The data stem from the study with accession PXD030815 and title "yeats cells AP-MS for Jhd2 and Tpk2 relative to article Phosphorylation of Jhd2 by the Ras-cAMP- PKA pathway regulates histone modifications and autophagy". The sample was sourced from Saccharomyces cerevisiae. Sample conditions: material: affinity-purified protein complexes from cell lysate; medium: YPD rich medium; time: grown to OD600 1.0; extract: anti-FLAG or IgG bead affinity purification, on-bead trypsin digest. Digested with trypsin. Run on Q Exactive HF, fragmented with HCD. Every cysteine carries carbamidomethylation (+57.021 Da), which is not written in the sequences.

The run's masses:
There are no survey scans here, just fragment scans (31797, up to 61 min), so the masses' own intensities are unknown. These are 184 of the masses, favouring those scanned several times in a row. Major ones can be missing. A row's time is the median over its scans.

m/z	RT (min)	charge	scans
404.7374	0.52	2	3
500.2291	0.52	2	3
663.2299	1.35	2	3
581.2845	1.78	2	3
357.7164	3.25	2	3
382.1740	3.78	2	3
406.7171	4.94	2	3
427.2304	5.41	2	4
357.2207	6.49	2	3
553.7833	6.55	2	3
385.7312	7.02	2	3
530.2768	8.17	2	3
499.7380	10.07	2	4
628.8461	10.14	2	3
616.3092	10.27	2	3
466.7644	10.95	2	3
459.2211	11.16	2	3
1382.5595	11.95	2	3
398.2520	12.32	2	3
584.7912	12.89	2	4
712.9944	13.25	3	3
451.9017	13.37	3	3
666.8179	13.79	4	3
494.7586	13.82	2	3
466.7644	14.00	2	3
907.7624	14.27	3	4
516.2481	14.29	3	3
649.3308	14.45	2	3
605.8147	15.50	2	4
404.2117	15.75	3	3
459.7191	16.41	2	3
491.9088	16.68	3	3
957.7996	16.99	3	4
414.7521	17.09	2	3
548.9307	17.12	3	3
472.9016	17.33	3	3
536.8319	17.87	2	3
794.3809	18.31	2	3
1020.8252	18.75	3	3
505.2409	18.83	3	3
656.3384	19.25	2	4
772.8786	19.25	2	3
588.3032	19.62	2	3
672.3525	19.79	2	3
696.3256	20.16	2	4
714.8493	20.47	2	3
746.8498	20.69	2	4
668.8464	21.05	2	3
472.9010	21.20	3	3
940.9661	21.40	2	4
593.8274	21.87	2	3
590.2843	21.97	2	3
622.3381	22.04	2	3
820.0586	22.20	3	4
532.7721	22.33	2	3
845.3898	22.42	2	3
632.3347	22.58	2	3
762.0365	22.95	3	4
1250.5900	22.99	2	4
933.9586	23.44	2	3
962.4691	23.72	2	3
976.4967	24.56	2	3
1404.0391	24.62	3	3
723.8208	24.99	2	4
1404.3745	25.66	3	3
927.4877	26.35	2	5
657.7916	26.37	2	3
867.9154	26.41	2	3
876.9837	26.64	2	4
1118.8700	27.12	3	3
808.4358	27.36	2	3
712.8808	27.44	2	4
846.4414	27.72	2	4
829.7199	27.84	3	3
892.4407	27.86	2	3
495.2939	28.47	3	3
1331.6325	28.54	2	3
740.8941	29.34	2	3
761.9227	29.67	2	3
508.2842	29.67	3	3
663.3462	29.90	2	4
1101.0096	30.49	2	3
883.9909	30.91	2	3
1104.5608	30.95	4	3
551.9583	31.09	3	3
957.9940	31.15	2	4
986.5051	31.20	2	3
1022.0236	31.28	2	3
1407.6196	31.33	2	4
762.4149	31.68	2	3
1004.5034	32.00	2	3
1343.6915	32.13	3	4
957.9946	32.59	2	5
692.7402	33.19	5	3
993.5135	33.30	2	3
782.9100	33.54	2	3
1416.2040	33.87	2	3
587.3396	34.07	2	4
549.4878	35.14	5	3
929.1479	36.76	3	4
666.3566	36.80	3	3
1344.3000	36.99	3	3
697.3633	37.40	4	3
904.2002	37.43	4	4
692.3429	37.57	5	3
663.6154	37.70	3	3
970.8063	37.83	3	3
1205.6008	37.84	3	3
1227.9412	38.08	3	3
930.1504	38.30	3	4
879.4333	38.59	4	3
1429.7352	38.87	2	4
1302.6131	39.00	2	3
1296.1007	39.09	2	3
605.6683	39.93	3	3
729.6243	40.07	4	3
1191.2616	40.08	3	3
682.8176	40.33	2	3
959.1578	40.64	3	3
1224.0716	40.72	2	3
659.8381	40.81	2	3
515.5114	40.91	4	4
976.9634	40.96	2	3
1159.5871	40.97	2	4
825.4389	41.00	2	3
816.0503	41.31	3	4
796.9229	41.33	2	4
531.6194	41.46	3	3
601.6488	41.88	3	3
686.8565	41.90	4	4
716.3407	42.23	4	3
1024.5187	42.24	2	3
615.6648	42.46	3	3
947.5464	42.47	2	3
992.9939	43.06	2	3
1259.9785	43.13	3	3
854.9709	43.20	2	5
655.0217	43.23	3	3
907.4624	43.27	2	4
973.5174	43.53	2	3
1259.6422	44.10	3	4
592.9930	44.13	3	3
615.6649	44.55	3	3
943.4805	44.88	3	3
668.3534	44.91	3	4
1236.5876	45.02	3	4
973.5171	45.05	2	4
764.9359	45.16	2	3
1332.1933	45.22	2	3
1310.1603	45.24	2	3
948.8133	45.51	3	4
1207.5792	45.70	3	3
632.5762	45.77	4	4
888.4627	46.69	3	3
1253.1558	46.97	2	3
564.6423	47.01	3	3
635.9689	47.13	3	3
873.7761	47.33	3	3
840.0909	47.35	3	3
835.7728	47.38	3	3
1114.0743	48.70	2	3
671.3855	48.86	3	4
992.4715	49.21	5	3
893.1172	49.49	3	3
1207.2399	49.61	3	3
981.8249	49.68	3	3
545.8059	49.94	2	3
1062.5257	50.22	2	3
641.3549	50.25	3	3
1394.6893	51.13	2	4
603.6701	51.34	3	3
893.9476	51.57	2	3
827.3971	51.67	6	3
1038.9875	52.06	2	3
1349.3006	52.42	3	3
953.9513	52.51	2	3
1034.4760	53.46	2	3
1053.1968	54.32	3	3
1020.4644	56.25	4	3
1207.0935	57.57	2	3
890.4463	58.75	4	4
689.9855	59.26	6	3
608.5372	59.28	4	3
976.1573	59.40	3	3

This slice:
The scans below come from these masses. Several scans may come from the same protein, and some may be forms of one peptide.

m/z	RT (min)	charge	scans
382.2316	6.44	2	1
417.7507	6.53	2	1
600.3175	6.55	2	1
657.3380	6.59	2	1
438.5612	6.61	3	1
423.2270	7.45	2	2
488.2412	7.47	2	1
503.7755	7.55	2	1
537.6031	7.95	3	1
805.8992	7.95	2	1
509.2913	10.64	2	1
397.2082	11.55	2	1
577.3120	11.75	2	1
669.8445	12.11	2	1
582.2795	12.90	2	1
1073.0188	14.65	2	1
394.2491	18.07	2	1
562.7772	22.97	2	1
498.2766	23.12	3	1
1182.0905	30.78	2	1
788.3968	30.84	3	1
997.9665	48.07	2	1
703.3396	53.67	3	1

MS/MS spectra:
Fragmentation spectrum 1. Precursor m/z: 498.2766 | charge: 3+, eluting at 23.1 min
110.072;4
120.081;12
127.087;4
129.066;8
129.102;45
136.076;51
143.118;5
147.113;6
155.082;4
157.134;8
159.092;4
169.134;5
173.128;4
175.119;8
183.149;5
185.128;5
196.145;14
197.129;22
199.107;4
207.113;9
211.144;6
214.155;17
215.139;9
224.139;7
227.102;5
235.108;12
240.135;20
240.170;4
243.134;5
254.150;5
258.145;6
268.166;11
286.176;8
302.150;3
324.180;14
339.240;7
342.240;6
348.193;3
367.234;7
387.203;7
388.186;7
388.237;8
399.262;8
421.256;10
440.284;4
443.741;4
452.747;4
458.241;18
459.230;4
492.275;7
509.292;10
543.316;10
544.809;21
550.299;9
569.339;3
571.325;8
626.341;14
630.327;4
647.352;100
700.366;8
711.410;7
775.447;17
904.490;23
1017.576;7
Assigned peaks: 120.081 [imm. F], 136.076 [imm. Y], 157.134 [int(AI-CO)], 175.119 [y1], 185.128 [int(AI)], 199.107 [int(PE-CO)], 207.113 [int(YA-CO)], 214.155 [a2], 215.139 [int(IE-CO)], 224.139 [b2-H2O], 227.102 [int(PE)], 235.108 [int(YA)], 240.135 [int(EK-H2O)], 243.134 [int(IE)], 258.145 [int(EK)], 324.180 [y5²⁺], 348.193 [int(IYA)], 387.203 [b3-H2O], 388.186 [b3-NH3], 421.256 [y3], 443.741 [y7-H2O²⁺], 452.747 [y7²⁺], 458.241 [b4-H2O], 492.275 [p-H2O³⁺], 509.292 [y8²⁺], 544.809 [y9²⁺], 550.299 [y4], 571.325 [b5-H2O], 626.341 [y10²⁺], 630.327 [y5-NH3], 647.352 [y5], 700.366 [b6-H2O], 775.447 [y6], 904.490 [y7], 1017.576 [y8]
Top candidate: QIYAIEKPEVFR [99%]

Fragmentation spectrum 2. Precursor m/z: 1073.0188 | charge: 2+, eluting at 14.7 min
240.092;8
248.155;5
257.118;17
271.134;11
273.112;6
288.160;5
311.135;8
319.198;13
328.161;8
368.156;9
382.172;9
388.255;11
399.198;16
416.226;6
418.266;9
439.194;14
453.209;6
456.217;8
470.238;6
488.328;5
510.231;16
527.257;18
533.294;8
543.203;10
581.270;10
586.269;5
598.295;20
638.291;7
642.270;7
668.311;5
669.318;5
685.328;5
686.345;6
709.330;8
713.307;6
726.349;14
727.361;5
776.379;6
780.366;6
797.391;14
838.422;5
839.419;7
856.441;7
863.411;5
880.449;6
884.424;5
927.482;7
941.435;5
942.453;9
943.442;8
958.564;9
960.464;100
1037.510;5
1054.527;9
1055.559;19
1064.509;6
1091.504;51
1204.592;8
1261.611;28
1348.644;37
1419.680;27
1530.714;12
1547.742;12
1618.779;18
Assigned peaks: 319.198 [y3], 328.161 [int(AQQ)], 382.172 [b4-NH3], 399.198 [b4], 418.266 [y4], 456.217 [int(AQQQ)], 510.231 [b5-NH3], 527.257 [b5], 533.294 [y5], 543.203 [int(PSNED)], 581.270 [b6-NH3], 598.295 [b6], 642.270 [int(PSNEDV)], 709.330 [b7-NH3], 726.349 [b7], 776.379 [y7], 780.366 [b8-NH3], 797.391 [b8], 863.411 [y8], 884.424 [b9], 942.453 [y9-H2O], 943.442 [y9-NH3], 960.464 [y9], 1054.527 [b11], 1064.509 [p-NH3²⁺], 1091.504 [y10], 1204.592 [y11], 1261.611 [y12], 1348.644 [y13], 1419.680 [y14], 1530.714 [y15-NH3], 1547.742 [y15], 1618.779 [y16]
Top candidate: AAQQQAQASGIMPSNEDVATK [99%]

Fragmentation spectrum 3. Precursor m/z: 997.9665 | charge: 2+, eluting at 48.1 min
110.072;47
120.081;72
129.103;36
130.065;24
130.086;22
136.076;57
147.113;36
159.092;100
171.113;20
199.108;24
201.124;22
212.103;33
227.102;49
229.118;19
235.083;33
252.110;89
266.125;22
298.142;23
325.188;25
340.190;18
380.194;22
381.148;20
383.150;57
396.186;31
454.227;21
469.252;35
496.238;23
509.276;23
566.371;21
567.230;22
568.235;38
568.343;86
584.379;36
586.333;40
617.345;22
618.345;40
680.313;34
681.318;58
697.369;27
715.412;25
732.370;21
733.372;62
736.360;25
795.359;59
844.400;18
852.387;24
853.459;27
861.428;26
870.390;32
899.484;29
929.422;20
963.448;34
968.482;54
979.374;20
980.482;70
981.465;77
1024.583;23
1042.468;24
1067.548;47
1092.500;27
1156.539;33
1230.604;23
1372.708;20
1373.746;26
Assigned peaks: 110.072 [imm. H], 129.103 [y1-H2O], 130.086 [y1-NH3], 136.076 [imm. Y], 147.113 [y1], 235.083 [b2-NH3], 252.110 [b2], 383.150 [b3], 496.238 [b4], 736.360 [y6]
Top candidate: NHMIETGAEYIMELTDK [70%]

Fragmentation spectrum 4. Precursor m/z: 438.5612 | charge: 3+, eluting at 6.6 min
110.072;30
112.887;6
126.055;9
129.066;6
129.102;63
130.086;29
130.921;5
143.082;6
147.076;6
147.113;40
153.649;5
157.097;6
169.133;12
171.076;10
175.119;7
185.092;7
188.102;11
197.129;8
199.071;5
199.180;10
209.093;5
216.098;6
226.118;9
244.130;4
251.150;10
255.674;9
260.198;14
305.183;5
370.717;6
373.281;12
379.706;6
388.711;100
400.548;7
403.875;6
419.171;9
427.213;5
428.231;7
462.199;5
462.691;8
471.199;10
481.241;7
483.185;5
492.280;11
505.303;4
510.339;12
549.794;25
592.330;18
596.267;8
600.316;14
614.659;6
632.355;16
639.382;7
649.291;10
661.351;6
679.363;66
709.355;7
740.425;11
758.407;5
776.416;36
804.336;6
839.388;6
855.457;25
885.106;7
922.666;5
Assigned peaks: 110.072 [imm. H], 129.102 [y1-H2O], 130.086 [y1-NH3], 147.113 [y1], 188.102 [a2], 199.071 [b2-NH3], 216.098 [b2], 255.674 [y4²⁺], 260.198 [y2], 370.717 [y6²⁺], 373.281 [y3], 400.548 [y10³⁺], 428.231 [y7²⁺], 462.199 [b8-H2O²⁺], 462.691 [b8-NH3²⁺], 471.199 [b8²⁺], 481.241 [int(TEHL)], 483.185 [int(DTEH)], 492.280 [y8²⁺], 510.339 [y4], 549.794 [y9²⁺], 600.316 [y10²⁺], 639.382 [y5], 740.425 [y6], 804.336 [b7], 855.457 [y7]
Top candidate: NTDKDTEHLIK [99%]

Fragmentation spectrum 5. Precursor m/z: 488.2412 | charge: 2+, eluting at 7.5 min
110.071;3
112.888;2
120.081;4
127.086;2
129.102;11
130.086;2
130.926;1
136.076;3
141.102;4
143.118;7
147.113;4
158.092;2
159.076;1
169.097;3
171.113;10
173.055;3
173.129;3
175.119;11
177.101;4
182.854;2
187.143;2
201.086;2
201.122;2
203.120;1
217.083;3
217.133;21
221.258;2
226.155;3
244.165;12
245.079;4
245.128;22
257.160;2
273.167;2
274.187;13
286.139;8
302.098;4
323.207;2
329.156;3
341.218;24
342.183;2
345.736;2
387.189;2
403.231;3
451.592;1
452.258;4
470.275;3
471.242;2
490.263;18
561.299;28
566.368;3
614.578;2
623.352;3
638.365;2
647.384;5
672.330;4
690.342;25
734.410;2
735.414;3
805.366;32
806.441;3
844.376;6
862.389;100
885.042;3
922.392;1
Assigned peaks: 143.118 [a2], 158.092 [y1-NH3], 159.076 [int(AS)], 171.113 [b2], 173.055 [int(GD)], 175.119 [y1], 201.086 [int(EA)], 217.083 [int(SE)], 245.079 [int(DE)], 257.160 [y2-NH3], 274.187 [y2], 286.139 [b3], 302.098 [int(GDE)], 387.189 [int(ASEV)], 403.231 [y3], 490.263 [y4], 561.299 [y5], 672.330 [y6-H2O], 690.342 [y6], 805.366 [y7], 844.376 [y8-H2O], 862.389 [y8]
Top candidate: IGDEASEVR [99%]

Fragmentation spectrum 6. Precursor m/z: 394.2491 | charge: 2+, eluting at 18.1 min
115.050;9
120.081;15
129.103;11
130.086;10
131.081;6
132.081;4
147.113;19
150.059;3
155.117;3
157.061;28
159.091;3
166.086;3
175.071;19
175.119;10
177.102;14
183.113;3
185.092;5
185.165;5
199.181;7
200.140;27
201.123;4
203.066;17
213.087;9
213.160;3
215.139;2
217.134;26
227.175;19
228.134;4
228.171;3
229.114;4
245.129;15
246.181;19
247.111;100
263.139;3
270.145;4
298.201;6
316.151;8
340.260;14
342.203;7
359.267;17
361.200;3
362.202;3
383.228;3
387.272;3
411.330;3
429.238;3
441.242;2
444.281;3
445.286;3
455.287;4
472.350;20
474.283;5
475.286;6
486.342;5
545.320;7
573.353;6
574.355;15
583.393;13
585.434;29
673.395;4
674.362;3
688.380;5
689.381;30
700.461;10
Assigned peaks: 129.103 [y1-H2O], 130.086 [y1-NH3], 147.113 [y1], 175.071 [a2], 203.066 [b2], 228.171 [y2-H2O], 246.181 [y2], 316.151 [b3], 340.260 [int(LLL)], 342.203 [int(DLL)], 359.267 [y3], 429.238 [b4], 455.287 [int(DLLL)], 472.350 [y4], 585.434 [y5], 700.461 [y6]
Top candidate: SDLLLVK [99%]

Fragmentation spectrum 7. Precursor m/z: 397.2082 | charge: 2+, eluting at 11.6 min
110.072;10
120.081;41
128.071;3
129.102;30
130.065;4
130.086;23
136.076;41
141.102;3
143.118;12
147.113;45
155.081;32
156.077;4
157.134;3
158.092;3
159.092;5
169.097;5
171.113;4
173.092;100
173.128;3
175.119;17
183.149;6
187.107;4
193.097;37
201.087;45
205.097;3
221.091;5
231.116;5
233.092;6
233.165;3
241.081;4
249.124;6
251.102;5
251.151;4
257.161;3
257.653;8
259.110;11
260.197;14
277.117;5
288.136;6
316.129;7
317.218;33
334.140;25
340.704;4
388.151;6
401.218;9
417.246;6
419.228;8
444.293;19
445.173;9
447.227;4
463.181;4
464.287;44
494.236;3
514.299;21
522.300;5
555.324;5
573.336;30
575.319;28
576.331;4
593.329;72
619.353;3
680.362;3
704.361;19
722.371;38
Assigned peaks: 120.081 [imm. F], 129.102 [y1-H2O], 130.086 [y1-NH3], 143.118 [int(GI-CO)], 147.113 [y1], 171.113 [int(GI)], 173.092 [a2], 201.087 [b2], 205.097 [int(FG)], 249.124 [int(EF-CO)], 259.110 [int(EF-H2O)], 260.197 [y2], 277.117 [int(EF)], 316.129 [int(EFG-H2O)], 317.218 [y3], 334.140 [int(EFG)], 447.227 [int(EFGI)], 463.181 [int(EEFG)], 464.287 [y4], 575.319 [y5-H2O], 593.329 [y5], 704.361 [y6-H2O], 722.371 [y6]
Top candidate: AEEFGIK [99%]

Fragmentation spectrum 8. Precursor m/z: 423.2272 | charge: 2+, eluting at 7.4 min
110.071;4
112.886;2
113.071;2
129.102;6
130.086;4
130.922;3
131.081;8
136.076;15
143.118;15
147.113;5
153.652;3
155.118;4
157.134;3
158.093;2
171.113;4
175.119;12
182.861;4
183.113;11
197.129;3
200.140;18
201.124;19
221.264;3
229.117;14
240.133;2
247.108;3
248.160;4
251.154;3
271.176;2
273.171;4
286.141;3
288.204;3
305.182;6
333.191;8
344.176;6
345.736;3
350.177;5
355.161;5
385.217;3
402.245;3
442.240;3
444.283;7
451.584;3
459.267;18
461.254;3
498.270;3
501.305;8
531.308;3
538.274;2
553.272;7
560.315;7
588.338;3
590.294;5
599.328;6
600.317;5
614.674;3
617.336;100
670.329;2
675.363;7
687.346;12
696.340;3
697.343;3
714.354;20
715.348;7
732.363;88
Assigned peaks: 158.093 [y1-NH3], 175.119 [y1], 201.124 [a2], 229.117 [b2], 271.176 [y2-NH3], 286.141 [b3], 288.204 [y2], 385.217 [y3-NH3], 402.245 [y3], 442.240 [y4-NH3], 459.267 [y4], 560.315 [y5], 599.328 [y6-H2O], 617.336 [y6], 714.354 [y7-H2O], 732.363 [y7]
Top candidate: IDGTGNLR [99%]

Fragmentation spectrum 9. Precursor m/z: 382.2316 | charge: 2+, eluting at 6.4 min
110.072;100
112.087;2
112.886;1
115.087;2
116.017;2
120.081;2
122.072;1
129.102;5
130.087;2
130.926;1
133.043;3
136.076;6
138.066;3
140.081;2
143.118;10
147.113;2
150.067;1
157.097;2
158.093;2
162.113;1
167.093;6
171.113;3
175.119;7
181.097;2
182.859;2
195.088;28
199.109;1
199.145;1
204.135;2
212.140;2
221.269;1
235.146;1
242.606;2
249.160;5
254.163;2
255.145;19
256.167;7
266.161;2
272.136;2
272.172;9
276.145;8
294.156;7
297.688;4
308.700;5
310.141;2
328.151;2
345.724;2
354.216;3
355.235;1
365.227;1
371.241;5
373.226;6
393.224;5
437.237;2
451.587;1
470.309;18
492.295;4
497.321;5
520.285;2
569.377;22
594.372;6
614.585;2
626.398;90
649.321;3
Assigned peaks: 110.072 [imm. H], 112.087 [imm. R-NH3], 129.102 [int(GV-CO)], 157.097 [int(GV)], 158.093 [y1-NH3], 167.093 [a2], 175.119 [y1], 195.088 [b2], 199.145 [int(VV)], 254.163 [y2-H2O], 255.145 [y2-NH3], 256.167 [int(GVV)], 266.161 [a3], 272.172 [y2], 276.145 [b3-H2O], 294.156 [b3], 354.216 [y3-NH3], 355.235 [int(GVVV)], 365.227 [a4], 371.241 [y3], 373.226 [p-H2O²⁺], 393.224 [b4], 470.309 [y4], 492.295 [b5], 569.377 [y5], 626.398 [y6]
Top candidate: HGVVVPR [99%]

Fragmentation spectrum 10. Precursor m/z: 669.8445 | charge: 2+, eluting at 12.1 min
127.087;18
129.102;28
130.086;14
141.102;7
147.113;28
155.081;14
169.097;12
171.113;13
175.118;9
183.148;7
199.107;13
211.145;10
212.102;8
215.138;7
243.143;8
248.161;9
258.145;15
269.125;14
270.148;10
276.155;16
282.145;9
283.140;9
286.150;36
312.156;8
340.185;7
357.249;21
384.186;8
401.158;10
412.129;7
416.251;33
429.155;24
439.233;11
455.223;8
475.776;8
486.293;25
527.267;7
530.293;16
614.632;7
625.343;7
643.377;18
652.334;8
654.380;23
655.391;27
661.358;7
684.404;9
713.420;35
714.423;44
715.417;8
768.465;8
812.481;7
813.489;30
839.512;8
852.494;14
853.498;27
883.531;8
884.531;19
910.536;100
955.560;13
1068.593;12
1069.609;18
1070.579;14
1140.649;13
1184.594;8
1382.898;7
Assigned peaks: 127.087 [a2], 129.102 [y1-H2O], 130.086 [y1-NH3], 147.113 [y1], 155.081 [b2], 248.161 [y2], 269.125 [b3], 283.140 [int(NPA)], 384.186 [int(NPAT)], 401.158 [a4], 412.129 [b4-NH3], 416.251 [y4], 429.155 [b4], 530.293 [y5], 643.377 [y6], 813.489 [y8], 910.536 [y9]
Top candidate: GPNCPGIINPATK [99%]

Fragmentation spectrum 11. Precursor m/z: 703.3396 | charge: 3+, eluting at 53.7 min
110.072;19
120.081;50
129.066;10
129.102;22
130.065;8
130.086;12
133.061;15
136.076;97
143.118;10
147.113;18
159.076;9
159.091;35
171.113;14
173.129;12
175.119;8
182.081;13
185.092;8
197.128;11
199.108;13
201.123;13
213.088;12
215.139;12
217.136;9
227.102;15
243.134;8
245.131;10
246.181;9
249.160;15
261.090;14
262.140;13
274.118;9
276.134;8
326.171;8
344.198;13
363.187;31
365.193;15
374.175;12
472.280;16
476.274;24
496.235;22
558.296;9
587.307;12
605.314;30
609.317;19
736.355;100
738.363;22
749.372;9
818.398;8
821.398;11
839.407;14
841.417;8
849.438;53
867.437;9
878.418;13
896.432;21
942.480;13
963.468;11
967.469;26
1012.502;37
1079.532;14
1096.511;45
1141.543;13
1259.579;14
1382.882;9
Assigned peaks: 110.072 [imm. H], 129.066 [int(GA)], 129.102 [y1-H2O], 130.086 [y1-NH3], 136.076 [imm. Y], 147.113 [y1], 159.076 [int(TG)], 197.128 [int(LT-H2O)], 215.139 [int(LT)], 217.136 [int(MI-CO)], 243.134 [int(IE)], 245.131 [int(MI)], 261.090 [int(ME)], 262.140 [y2], 363.187 [y3], 365.193 [b3], 374.175 [int(MIE)], 476.274 [y4], 496.235 [b4], 587.307 [y5-H2O], 605.314 [y5], 609.317 [b5], 736.355 [y6], 738.363 [b6], 821.398 [b7-H2O], 839.407 [b7], 849.438 [y7], 878.418 [b8-H2O], 896.432 [b8], 967.469 [b9], 1012.502 [y8], 1096.511 [b10], 1141.543 [y9], 1259.579 [b11]
Top candidate: LNHMIETGAEYIMELTDK [99%]

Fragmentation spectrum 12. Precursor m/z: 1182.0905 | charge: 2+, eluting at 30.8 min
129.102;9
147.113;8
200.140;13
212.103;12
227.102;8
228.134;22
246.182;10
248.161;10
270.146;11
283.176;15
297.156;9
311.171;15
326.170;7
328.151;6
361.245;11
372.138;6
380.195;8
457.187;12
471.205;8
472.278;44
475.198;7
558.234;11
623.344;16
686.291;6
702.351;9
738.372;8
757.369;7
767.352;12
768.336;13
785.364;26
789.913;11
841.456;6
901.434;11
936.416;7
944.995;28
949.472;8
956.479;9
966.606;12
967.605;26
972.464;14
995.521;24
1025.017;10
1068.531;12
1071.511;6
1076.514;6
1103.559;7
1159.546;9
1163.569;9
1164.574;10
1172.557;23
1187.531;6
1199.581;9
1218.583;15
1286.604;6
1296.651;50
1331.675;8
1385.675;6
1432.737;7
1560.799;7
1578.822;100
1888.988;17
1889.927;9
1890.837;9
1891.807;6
Assigned peaks: 129.102 [y1-H2O], 147.113 [y1], 200.140 [a2], 212.103 [int(PN)], 228.134 [b2], 248.161 [y2], 283.176 [int(PGK)], 297.156 [b3-H2O], 311.171 [int(PNV)], 361.245 [y3], 372.138 [int(CPN)], 457.187 [b4-H2O], 471.205 [int(CPNV)], 475.198 [b4], 623.344 [y5], 686.291 [b6], 738.372 [y6], 757.369 [a7], 767.352 [b7-H2O], 768.336 [b7-NH3], 785.364 [b7], 789.913 [y14²⁺], 901.434 [y7], 944.995 [y17²⁺], 972.464 [y8], 1025.017 [y18²⁺], 1068.531 [y19²⁺], 1164.574 [b11], 1199.581 [y10], 1296.651 [y11], 1560.799 [y14-H2O], 1578.822 [y14], 1888.988 [y17]
Top candidate: NLSCPNVPGKPQVAYDFDLTK [99%]

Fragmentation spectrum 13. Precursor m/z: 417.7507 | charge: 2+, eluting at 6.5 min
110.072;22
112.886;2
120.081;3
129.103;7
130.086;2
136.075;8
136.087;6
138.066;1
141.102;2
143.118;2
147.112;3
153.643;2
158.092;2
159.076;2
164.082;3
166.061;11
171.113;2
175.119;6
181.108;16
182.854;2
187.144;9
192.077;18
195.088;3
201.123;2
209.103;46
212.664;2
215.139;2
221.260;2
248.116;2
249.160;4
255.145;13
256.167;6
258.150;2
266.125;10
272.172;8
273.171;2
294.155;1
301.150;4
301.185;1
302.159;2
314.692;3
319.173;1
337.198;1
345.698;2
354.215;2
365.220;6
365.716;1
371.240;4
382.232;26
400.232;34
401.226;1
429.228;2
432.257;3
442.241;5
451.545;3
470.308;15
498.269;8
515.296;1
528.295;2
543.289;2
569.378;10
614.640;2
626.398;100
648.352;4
Against scan 9, this peptide measures about 71.04 Da heavier. Shared peaks include that scan's y1, y2, y3, y4, y5 and y6. Shifted by that mass: that scan's b2 to 266.125 (b3 here).
Assigned peaks: 110.072 [imm. H], 158.092 [y1-NH3], 175.119 [y1], 181.108 [a2], 195.088 [int(HG)], 209.103 [b2], 248.116 [b3-H2O], 255.145 [y2-NH3], 256.167 [int(GVV)], 266.125 [b3], 272.172 [y2], 294.155 [int(HGV)], 354.215 [y3-NH3], 371.240 [y3], 382.232 [y7²⁺], 470.308 [y4], 569.378 [y5], 626.398 [y6]
Top candidate: AHGVVVPR [99%]

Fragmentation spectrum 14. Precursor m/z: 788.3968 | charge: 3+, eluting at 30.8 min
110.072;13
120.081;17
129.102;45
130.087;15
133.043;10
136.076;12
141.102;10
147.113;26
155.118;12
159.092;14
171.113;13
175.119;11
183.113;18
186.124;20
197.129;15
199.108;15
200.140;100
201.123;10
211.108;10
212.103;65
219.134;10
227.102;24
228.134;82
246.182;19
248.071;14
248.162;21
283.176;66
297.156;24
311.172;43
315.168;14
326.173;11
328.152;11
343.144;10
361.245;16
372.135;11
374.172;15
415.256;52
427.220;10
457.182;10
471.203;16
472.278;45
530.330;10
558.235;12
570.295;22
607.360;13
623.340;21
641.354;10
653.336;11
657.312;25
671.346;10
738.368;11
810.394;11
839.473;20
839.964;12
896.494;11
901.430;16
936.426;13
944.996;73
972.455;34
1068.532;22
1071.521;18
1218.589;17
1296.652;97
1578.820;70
Same neutral mass as scan 12, in a different charge state and at about the same time. Recurring here: scan 12's y3, y5, y6, y7, y11, y14, y17²⁺ and y19²⁺.
Assigned peaks: 120.081 [imm. F], 129.102 [y1-H2O], 130.087 [y1-NH3], 133.043 [imm. C(cam)], 136.076 [imm. Y], 147.113 [y1], 171.113 [int(VA)], 183.113 [int(LS-H2O)], 186.124 [int(GK)], 197.129 [int(VP)], 200.140 [a2], 201.123 [int(LS)], 211.108 [b2-NH3], 212.103 [int(PN)], 228.134 [b2], 248.071 [int(SC)], 248.162 [y2], 283.176 [int(PGK)], 297.156 [b3-H2O], 311.172 [int(PNV)], 315.168 [b3], 361.245 [y3], 372.135 [int(CPN)], 457.182 [b4-H2O], 471.203 [int(CPNV)], 607.360 [int(PGKPQV)], 623.340 [y5], 738.368 [y6], 901.430 [y7], 944.996 [y17²⁺], 1068.532 [y19²⁺], 1296.652 [y11], 1578.820 [y14]
Top candidate: NLSCPNVPGKPQVAYDFDLTK [99%]

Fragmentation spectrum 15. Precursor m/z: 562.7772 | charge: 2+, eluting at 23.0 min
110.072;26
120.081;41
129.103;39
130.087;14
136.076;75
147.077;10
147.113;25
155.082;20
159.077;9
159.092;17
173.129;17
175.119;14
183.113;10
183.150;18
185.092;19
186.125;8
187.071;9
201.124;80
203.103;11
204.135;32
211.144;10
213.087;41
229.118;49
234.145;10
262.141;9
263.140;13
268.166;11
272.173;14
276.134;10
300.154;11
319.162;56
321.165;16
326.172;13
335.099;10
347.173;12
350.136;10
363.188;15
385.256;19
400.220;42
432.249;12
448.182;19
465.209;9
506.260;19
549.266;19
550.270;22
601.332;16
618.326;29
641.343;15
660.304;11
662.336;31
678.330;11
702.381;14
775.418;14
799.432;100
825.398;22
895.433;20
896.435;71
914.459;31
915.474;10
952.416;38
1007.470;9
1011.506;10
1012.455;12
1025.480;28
Assigned peaks: 129.103 [y1-H2O], 130.087 [y1-NH3], 136.076 [imm. Y], 147.113 [y1], 159.077 [a2], 187.071 [b2], 234.145 [y2], 350.136 [b3], 662.336 [y6], 775.418 [y7]
Top candidate: ADYLADELSK [70%]

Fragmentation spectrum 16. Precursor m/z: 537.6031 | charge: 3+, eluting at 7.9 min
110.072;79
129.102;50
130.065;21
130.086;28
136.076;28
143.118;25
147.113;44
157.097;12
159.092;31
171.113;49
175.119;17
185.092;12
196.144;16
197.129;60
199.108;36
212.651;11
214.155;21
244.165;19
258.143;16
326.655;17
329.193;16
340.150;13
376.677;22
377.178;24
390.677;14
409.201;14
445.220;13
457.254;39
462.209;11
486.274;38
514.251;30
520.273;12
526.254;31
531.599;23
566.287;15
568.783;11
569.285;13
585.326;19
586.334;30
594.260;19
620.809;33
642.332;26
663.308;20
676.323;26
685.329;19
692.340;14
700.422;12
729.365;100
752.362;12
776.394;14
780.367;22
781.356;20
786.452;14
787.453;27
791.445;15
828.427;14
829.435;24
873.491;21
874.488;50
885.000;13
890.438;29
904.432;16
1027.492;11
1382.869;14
Assigned peaks: 110.072 [imm. H], 129.102 [y1-H2O], 130.086 [y1-NH3], 136.076 [imm. Y], 147.113 [y1], 214.155 [a2], 258.143 [y2-H2O], 409.201 [b8-H2O²⁺], 514.251 [y8²⁺], 526.254 [y4], 531.599 [p-H2O³⁺], 566.287 [b6-H2O], 620.809 [y11²⁺], 663.308 [y5], 676.323 [y12-H2O²⁺], 685.329 [y12²⁺], 776.394 [y6], 890.438 [y7], 1027.492 [y8]
Top candidate: QLEGGVHNLHSYEK [99%]

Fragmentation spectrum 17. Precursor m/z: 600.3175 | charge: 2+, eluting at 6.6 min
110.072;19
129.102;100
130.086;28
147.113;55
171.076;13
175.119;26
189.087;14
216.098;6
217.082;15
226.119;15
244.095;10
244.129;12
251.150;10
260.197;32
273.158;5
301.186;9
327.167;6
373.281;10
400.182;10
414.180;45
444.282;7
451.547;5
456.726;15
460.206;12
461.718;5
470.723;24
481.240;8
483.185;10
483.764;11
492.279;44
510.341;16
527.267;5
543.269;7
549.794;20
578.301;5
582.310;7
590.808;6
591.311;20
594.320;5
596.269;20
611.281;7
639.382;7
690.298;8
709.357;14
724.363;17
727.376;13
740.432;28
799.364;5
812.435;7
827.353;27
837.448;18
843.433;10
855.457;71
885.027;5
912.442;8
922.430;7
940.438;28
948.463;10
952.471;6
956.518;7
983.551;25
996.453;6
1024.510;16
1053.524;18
Against scan 4, the neutral mass is about 114.04 Da lighter. Recurring here: that scan's y2, y3, y4, y5, y6, y7, y8²⁺ and y9²⁺. Shifted by that mass, divided by the ion's charge: scan 4's b7 to 690.298 (b6 here), b8²⁺ to 414.180 (b7²⁺ here).
Assigned peaks: 110.072 [imm. H], 129.102 [y1-H2O], 130.086 [y1-NH3], 147.113 [y1], 189.087 [a2], 217.082 [b2], 244.129 [int(DK)], 251.150 [int(HL)], 260.197 [y2], 327.167 [b3-H2O], 373.281 [y3], 414.180 [b7²⁺], 460.206 [b4], 461.718 [b8-H2O²⁺], 470.723 [b8²⁺], 481.240 [int(TEHL)], 483.185 [int(DTEH)], 483.764 [y8-NH3²⁺], 492.279 [y8²⁺], 510.341 [y4], 527.267 [b9²⁺], 549.794 [y9²⁺], 591.311 [p-H2O²⁺], 639.382 [y5], 690.298 [b6], 740.432 [y6], 799.364 [a7], 827.353 [b7], 837.448 [y7-H2O], 855.457 [y7], 912.442 [a8], 922.430 [b8-H2O], 940.438 [b8], 983.551 [y8], 1053.524 [b9]
Top candidate: TDKDTEHLIK [99%]

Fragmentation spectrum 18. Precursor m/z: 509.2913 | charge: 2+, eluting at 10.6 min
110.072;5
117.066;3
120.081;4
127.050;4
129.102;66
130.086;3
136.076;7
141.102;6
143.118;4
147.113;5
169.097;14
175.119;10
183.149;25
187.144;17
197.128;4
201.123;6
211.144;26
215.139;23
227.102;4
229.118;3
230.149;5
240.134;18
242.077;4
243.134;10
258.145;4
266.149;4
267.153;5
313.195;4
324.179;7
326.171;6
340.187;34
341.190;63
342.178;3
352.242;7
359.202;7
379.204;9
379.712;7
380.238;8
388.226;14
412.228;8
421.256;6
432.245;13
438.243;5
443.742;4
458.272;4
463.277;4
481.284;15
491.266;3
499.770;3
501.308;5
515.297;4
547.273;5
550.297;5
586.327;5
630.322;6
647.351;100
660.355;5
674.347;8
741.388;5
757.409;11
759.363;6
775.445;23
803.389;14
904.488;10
Relative to scan 1, the neutral mass is about 475.24 Da lighter. Shared peaks include that scan's y1, y3, y4, y5, y5²⁺, y6 and y7.
Assigned peaks: 120.081 [imm. F], 175.119 [y1], 215.139 [a2], 243.134 [b2], 324.179 [y5²⁺], 326.171 [int(PEV)], 340.187 [b6-NH3²⁺], 379.712 [y6-NH3²⁺], 388.226 [y6²⁺], 421.256 [y3], 443.742 [y7-H2O²⁺], 550.297 [y4], 630.322 [y5-NH3], 647.351 [y5], 775.445 [y6], 904.488 [y7]
Top candidate: IEKPEVFR [99%]

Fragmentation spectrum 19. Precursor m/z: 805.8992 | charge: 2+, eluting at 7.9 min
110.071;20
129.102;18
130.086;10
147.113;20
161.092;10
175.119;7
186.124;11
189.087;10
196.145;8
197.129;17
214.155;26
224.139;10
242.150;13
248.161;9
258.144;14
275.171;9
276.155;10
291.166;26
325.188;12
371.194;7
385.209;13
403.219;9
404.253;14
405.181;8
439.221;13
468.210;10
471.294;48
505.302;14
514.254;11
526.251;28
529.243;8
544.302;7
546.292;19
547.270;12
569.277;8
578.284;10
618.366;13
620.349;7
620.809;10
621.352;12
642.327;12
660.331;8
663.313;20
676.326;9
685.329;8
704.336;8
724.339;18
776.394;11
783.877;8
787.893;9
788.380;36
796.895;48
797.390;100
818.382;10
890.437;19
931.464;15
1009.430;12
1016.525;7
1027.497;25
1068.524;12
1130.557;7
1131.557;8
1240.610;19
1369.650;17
The same neutral mass as scan 16, in a different charge state and at about the same time. Shared peaks include that scan's y4, y5, y6, y7, y8, y8²⁺, y11²⁺ and y12²⁺.
Assigned peaks: 110.071 [imm. H], 129.102 [y1-H2O], 130.086 [y1-NH3], 147.113 [y1], 214.155 [a2], 224.139 [b2-H2O], 242.150 [b2], 258.144 [y2-H2O], 276.155 [y2], 371.194 [b3], 439.221 [y3], 468.210 [b5-NH3], 514.254 [y8²⁺], 526.251 [y4], 578.284 [b11-NH3²⁺], 620.809 [y11²⁺], 663.313 [y5], 676.326 [y12-H2O²⁺], 685.329 [y12²⁺], 704.336 [b7-NH3], 724.339 [b13-NH3²⁺], 776.394 [y6], 796.895 [p-H2O²⁺], 797.390 [p-NH3²⁺], 818.382 [b8-NH3], 890.437 [y7], 931.464 [b9-NH3], 1027.497 [y8], 1068.524 [b10-NH3], 1240.610 [y11], 1369.650 [y12]
Top candidate: QLEGGVHNLHSYEK [99%]

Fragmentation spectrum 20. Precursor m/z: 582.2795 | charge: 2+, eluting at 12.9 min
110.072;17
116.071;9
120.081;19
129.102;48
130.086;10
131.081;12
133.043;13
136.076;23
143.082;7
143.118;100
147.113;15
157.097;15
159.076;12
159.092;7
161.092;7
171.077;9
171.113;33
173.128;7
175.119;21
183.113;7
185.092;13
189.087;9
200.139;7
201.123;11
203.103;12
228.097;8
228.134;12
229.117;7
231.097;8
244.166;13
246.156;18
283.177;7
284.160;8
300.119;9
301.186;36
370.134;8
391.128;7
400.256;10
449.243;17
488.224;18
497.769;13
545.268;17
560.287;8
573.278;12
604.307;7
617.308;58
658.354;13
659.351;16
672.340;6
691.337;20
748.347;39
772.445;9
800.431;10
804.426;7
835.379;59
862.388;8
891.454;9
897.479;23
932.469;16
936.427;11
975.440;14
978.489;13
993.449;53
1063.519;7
Assigned peaks: 129.102 [y1-H2O], 130.086 [y1-NH3], 131.081 [int(GT-CO)], 133.043 [imm. C(cam)], 143.118 [a2], 147.113 [y1], 157.097 [int(VG)], 159.076 [int(GT)], 161.092 [int(TS-CO)], 171.077 [int(TS-H2O)], 171.113 [b2], 189.087 [int(TS)], 200.139 [a3], 228.134 [b3], 244.166 [y2], 283.177 [y3-H2O], 284.160 [y3-NH3], 301.186 [y3], 400.256 [y4], 488.224 [y10-H2O²⁺], 560.287 [y5], 573.278 [p-H2O²⁺], 617.308 [y6], 748.347 [y7], 835.379 [y8], 936.427 [y9], 975.440 [y10-H2O], 993.449 [y10]
Top candidate: GLGTSMGCVGPK [99%]

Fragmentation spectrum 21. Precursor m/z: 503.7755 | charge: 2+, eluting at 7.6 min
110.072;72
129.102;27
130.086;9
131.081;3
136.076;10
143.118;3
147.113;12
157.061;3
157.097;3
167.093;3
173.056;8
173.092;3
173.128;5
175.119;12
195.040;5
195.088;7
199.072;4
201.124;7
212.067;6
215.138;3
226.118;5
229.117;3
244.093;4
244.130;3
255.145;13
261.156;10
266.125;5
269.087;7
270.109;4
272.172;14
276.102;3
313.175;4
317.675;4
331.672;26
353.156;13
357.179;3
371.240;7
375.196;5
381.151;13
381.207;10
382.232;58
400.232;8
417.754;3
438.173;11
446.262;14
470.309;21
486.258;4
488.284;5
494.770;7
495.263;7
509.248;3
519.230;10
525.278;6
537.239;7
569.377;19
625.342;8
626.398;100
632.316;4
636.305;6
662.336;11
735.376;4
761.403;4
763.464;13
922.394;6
Against scan 13, this peptide measures about 172.05 Da heavier. Shared peaks include scan 13's y1, y2, y3, y4, y5, y6 and y7²⁺. Shifted by that mass: scan 13's b2 to 381.151 (b4 here), b3 to 438.173 (b5 here).
Assigned peaks: 110.072 [imm. H], 129.102 [int(GV-CO)], 157.097 [int(GV)], 167.093 [int(HG-CO)], 173.056 [b2], 175.119 [y1], 195.088 [int(HG)], 244.093 [b3], 255.145 [y2-NH3], 266.125 [int(GAH)], 272.172 [y2], 353.156 [a4], 371.240 [y3], 381.151 [b4], 382.232 [y7²⁺], 417.754 [y8²⁺], 438.173 [b5], 446.262 [y9²⁺], 470.309 [y4], 494.770 [p-H2O²⁺], 495.263 [p-NH3²⁺], 509.248 [a6], 519.230 [b6-H2O], 537.239 [b6], 569.377 [y5], 626.398 [y6], 636.305 [b7], 735.376 [b8], 763.464 [y7]
Top candidate: DGAHGVVVPR [99%]

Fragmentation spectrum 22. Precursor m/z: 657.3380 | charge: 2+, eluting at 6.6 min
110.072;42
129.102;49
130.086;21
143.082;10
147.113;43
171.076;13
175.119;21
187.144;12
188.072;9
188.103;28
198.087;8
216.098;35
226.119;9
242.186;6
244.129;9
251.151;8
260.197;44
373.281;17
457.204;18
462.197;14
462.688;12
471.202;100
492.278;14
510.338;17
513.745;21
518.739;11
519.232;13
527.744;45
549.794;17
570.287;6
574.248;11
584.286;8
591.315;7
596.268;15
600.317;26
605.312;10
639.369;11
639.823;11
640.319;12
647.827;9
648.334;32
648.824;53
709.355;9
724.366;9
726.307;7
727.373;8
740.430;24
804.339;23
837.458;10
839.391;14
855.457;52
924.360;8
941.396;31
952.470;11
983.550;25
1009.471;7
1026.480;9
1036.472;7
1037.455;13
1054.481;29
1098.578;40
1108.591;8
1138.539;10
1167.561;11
Same neutral mass as scan 4, in a different charge state and at about the same time. Recurring here: scan 4's y2, y3, y4, y6, y7, y8²⁺, y9²⁺ and y10²⁺.
Assigned peaks: 110.072 [imm. H], 129.102 [y1-H2O], 130.086 [y1-NH3], 147.113 [y1], 188.103 [a2], 198.087 [b2-H2O], 216.098 [b2], 242.186 [y2-H2O], 244.129 [int(DK)], 251.151 [int(HL)], 260.197 [y2], 373.281 [y3], 462.197 [b8-H2O²⁺], 462.688 [b8-NH3²⁺], 471.202 [b8²⁺], 492.278 [y8²⁺], 510.338 [y4], 518.739 [b9-H2O²⁺], 519.232 [b9-NH3²⁺], 527.744 [b9²⁺], 549.794 [y9²⁺], 574.248 [b5], 584.286 [b10²⁺], 591.315 [y10-H2O²⁺], 600.317 [y10²⁺], 648.334 [p-H2O²⁺], 648.824 [p-NH3²⁺], 740.430 [y6], 804.339 [b7], 855.457 [y7], 941.396 [b8], 983.550 [y8], 1026.480 [a9], 1036.472 [b9-H2O], 1037.455 [b9-NH3], 1054.481 [b9], 1098.578 [y9], 1167.561 [b10]
Top candidate: NTDKDTEHLIK [99%]

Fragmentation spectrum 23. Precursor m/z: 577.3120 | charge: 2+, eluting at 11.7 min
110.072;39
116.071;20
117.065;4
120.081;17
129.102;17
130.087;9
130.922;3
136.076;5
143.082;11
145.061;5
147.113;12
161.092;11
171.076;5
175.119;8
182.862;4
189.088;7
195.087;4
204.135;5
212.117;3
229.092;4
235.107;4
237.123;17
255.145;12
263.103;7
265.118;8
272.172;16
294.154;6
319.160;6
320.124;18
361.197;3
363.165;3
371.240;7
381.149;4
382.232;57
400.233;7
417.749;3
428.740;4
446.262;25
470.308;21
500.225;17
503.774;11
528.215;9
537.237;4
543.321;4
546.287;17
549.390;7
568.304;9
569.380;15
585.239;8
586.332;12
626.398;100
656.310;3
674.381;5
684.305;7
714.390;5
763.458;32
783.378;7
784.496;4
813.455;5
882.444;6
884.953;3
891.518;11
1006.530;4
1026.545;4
Compared with scan 21, the neutral mass is about 147.07 Da heavier. Shared peaks include that scan's y3, y4, y5, y6, y7, y7²⁺, y8²⁺ and y9²⁺. Shifted by that mass: that scan's b2 to 320.124 (b3 here), b4 to 528.215 (b5 here), b5 to 585.239 (b6 here), b6 to 684.305 (b7 here), b7 to 783.378 (b8 here).
Assigned peaks: 110.072 [imm. H], 120.081 [imm. F], 175.119 [y1], 195.087 [int(HG)], 235.107 [a2], 255.145 [y2-NH3], 263.103 [b2], 272.172 [y2], 294.154 [int(HGV)], 320.124 [b3], 371.240 [y3], 381.149 [int(DGAH)], 382.232 [y7²⁺], 417.749 [y8²⁺], 446.262 [y9²⁺], 470.308 [y4], 500.225 [a5], 503.774 [y10²⁺], 528.215 [b5], 568.304 [p-H2O²⁺], 569.380 [y5], 585.239 [b6], 626.398 [y6], 656.310 [a7], 684.305 [b7], 763.458 [y7], 783.378 [b8], 882.444 [b9], 891.518 [y9]
Top candidate: FDGAHGVVVPR [99%]

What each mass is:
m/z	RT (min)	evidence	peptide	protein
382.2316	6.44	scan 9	HGVVVPR	UGP1
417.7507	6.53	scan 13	AHGVVVPR	UGP1
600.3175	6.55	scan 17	TDKDTEHLIK	UGP1
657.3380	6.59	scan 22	NTDKDTEHLIK	UGP1
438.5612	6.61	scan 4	NTDKDTEHLIK	UGP1
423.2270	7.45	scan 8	IDGTGNLR	GLN1
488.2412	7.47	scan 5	IGDEASEVR	ARP2
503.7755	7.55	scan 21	DGAHGVVVPR	UGP1
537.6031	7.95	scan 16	QLEGGVHNLHSYEK	IMD3 (or a close relative)
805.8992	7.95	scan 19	QLEGGVHNLHSYEK	IMD3 (or a close relative)
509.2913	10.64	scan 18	IEKPEVFR	EGD2
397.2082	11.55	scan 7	AEEFGIK	GLN1
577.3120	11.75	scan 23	FDGAHGVVVPR	UGP1
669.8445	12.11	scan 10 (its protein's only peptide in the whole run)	GPNCPGIINPATK	LSC1 (rests on one peptide)
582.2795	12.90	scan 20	GLGTSMGCVGPK	UGP1
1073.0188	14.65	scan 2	AAQQQAQASGIMPSNEDVATK	EGD2
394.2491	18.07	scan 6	SDLLLVK	UGP1
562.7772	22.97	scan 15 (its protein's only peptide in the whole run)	ADYLADELSK (uncertain)	RFA1, if the peptide is right (rests on one peptide)
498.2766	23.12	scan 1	QIYAIEKPEVFR	EGD2
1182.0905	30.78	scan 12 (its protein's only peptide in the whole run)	NLSCPNVPGKPQVAYDFDLTK	URA1 (rests on one peptide)
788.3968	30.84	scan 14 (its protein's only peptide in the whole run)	NLSCPNVPGKPQVAYDFDLTK	URA1 (rests on one peptide)
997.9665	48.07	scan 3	NHMIETGAEYIMELTDK (uncertain)	UGP1, if the peptide is right
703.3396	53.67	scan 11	LNHMIETGAEYIMELTDK	UGP1

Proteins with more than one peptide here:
- Scans 1, 2 and 18: 3 peptides of Nascent polypeptide-associated complex subunit alpha (EGD2, P38879). These scans cover residues 46-57 and 80-100 of its 174 residues.
- Scans 4, 6, 9, 11, 13, 17, 20, 21, 22 and 23: 9 peptides of UTP--glucose-1-phosphate uridylyltransferase (UGP1, P32861). These scans cover residues 112-123, 162-172, 257-274, 371-381 and 391-397 of its 499 residues. Scan 3 may belong here too.
- Scans 7 and 8: 2 peptides of Glutamine synthetase (GLN1, P32288). These scans cover residues 31-38 and 226-232 of its 370 residues.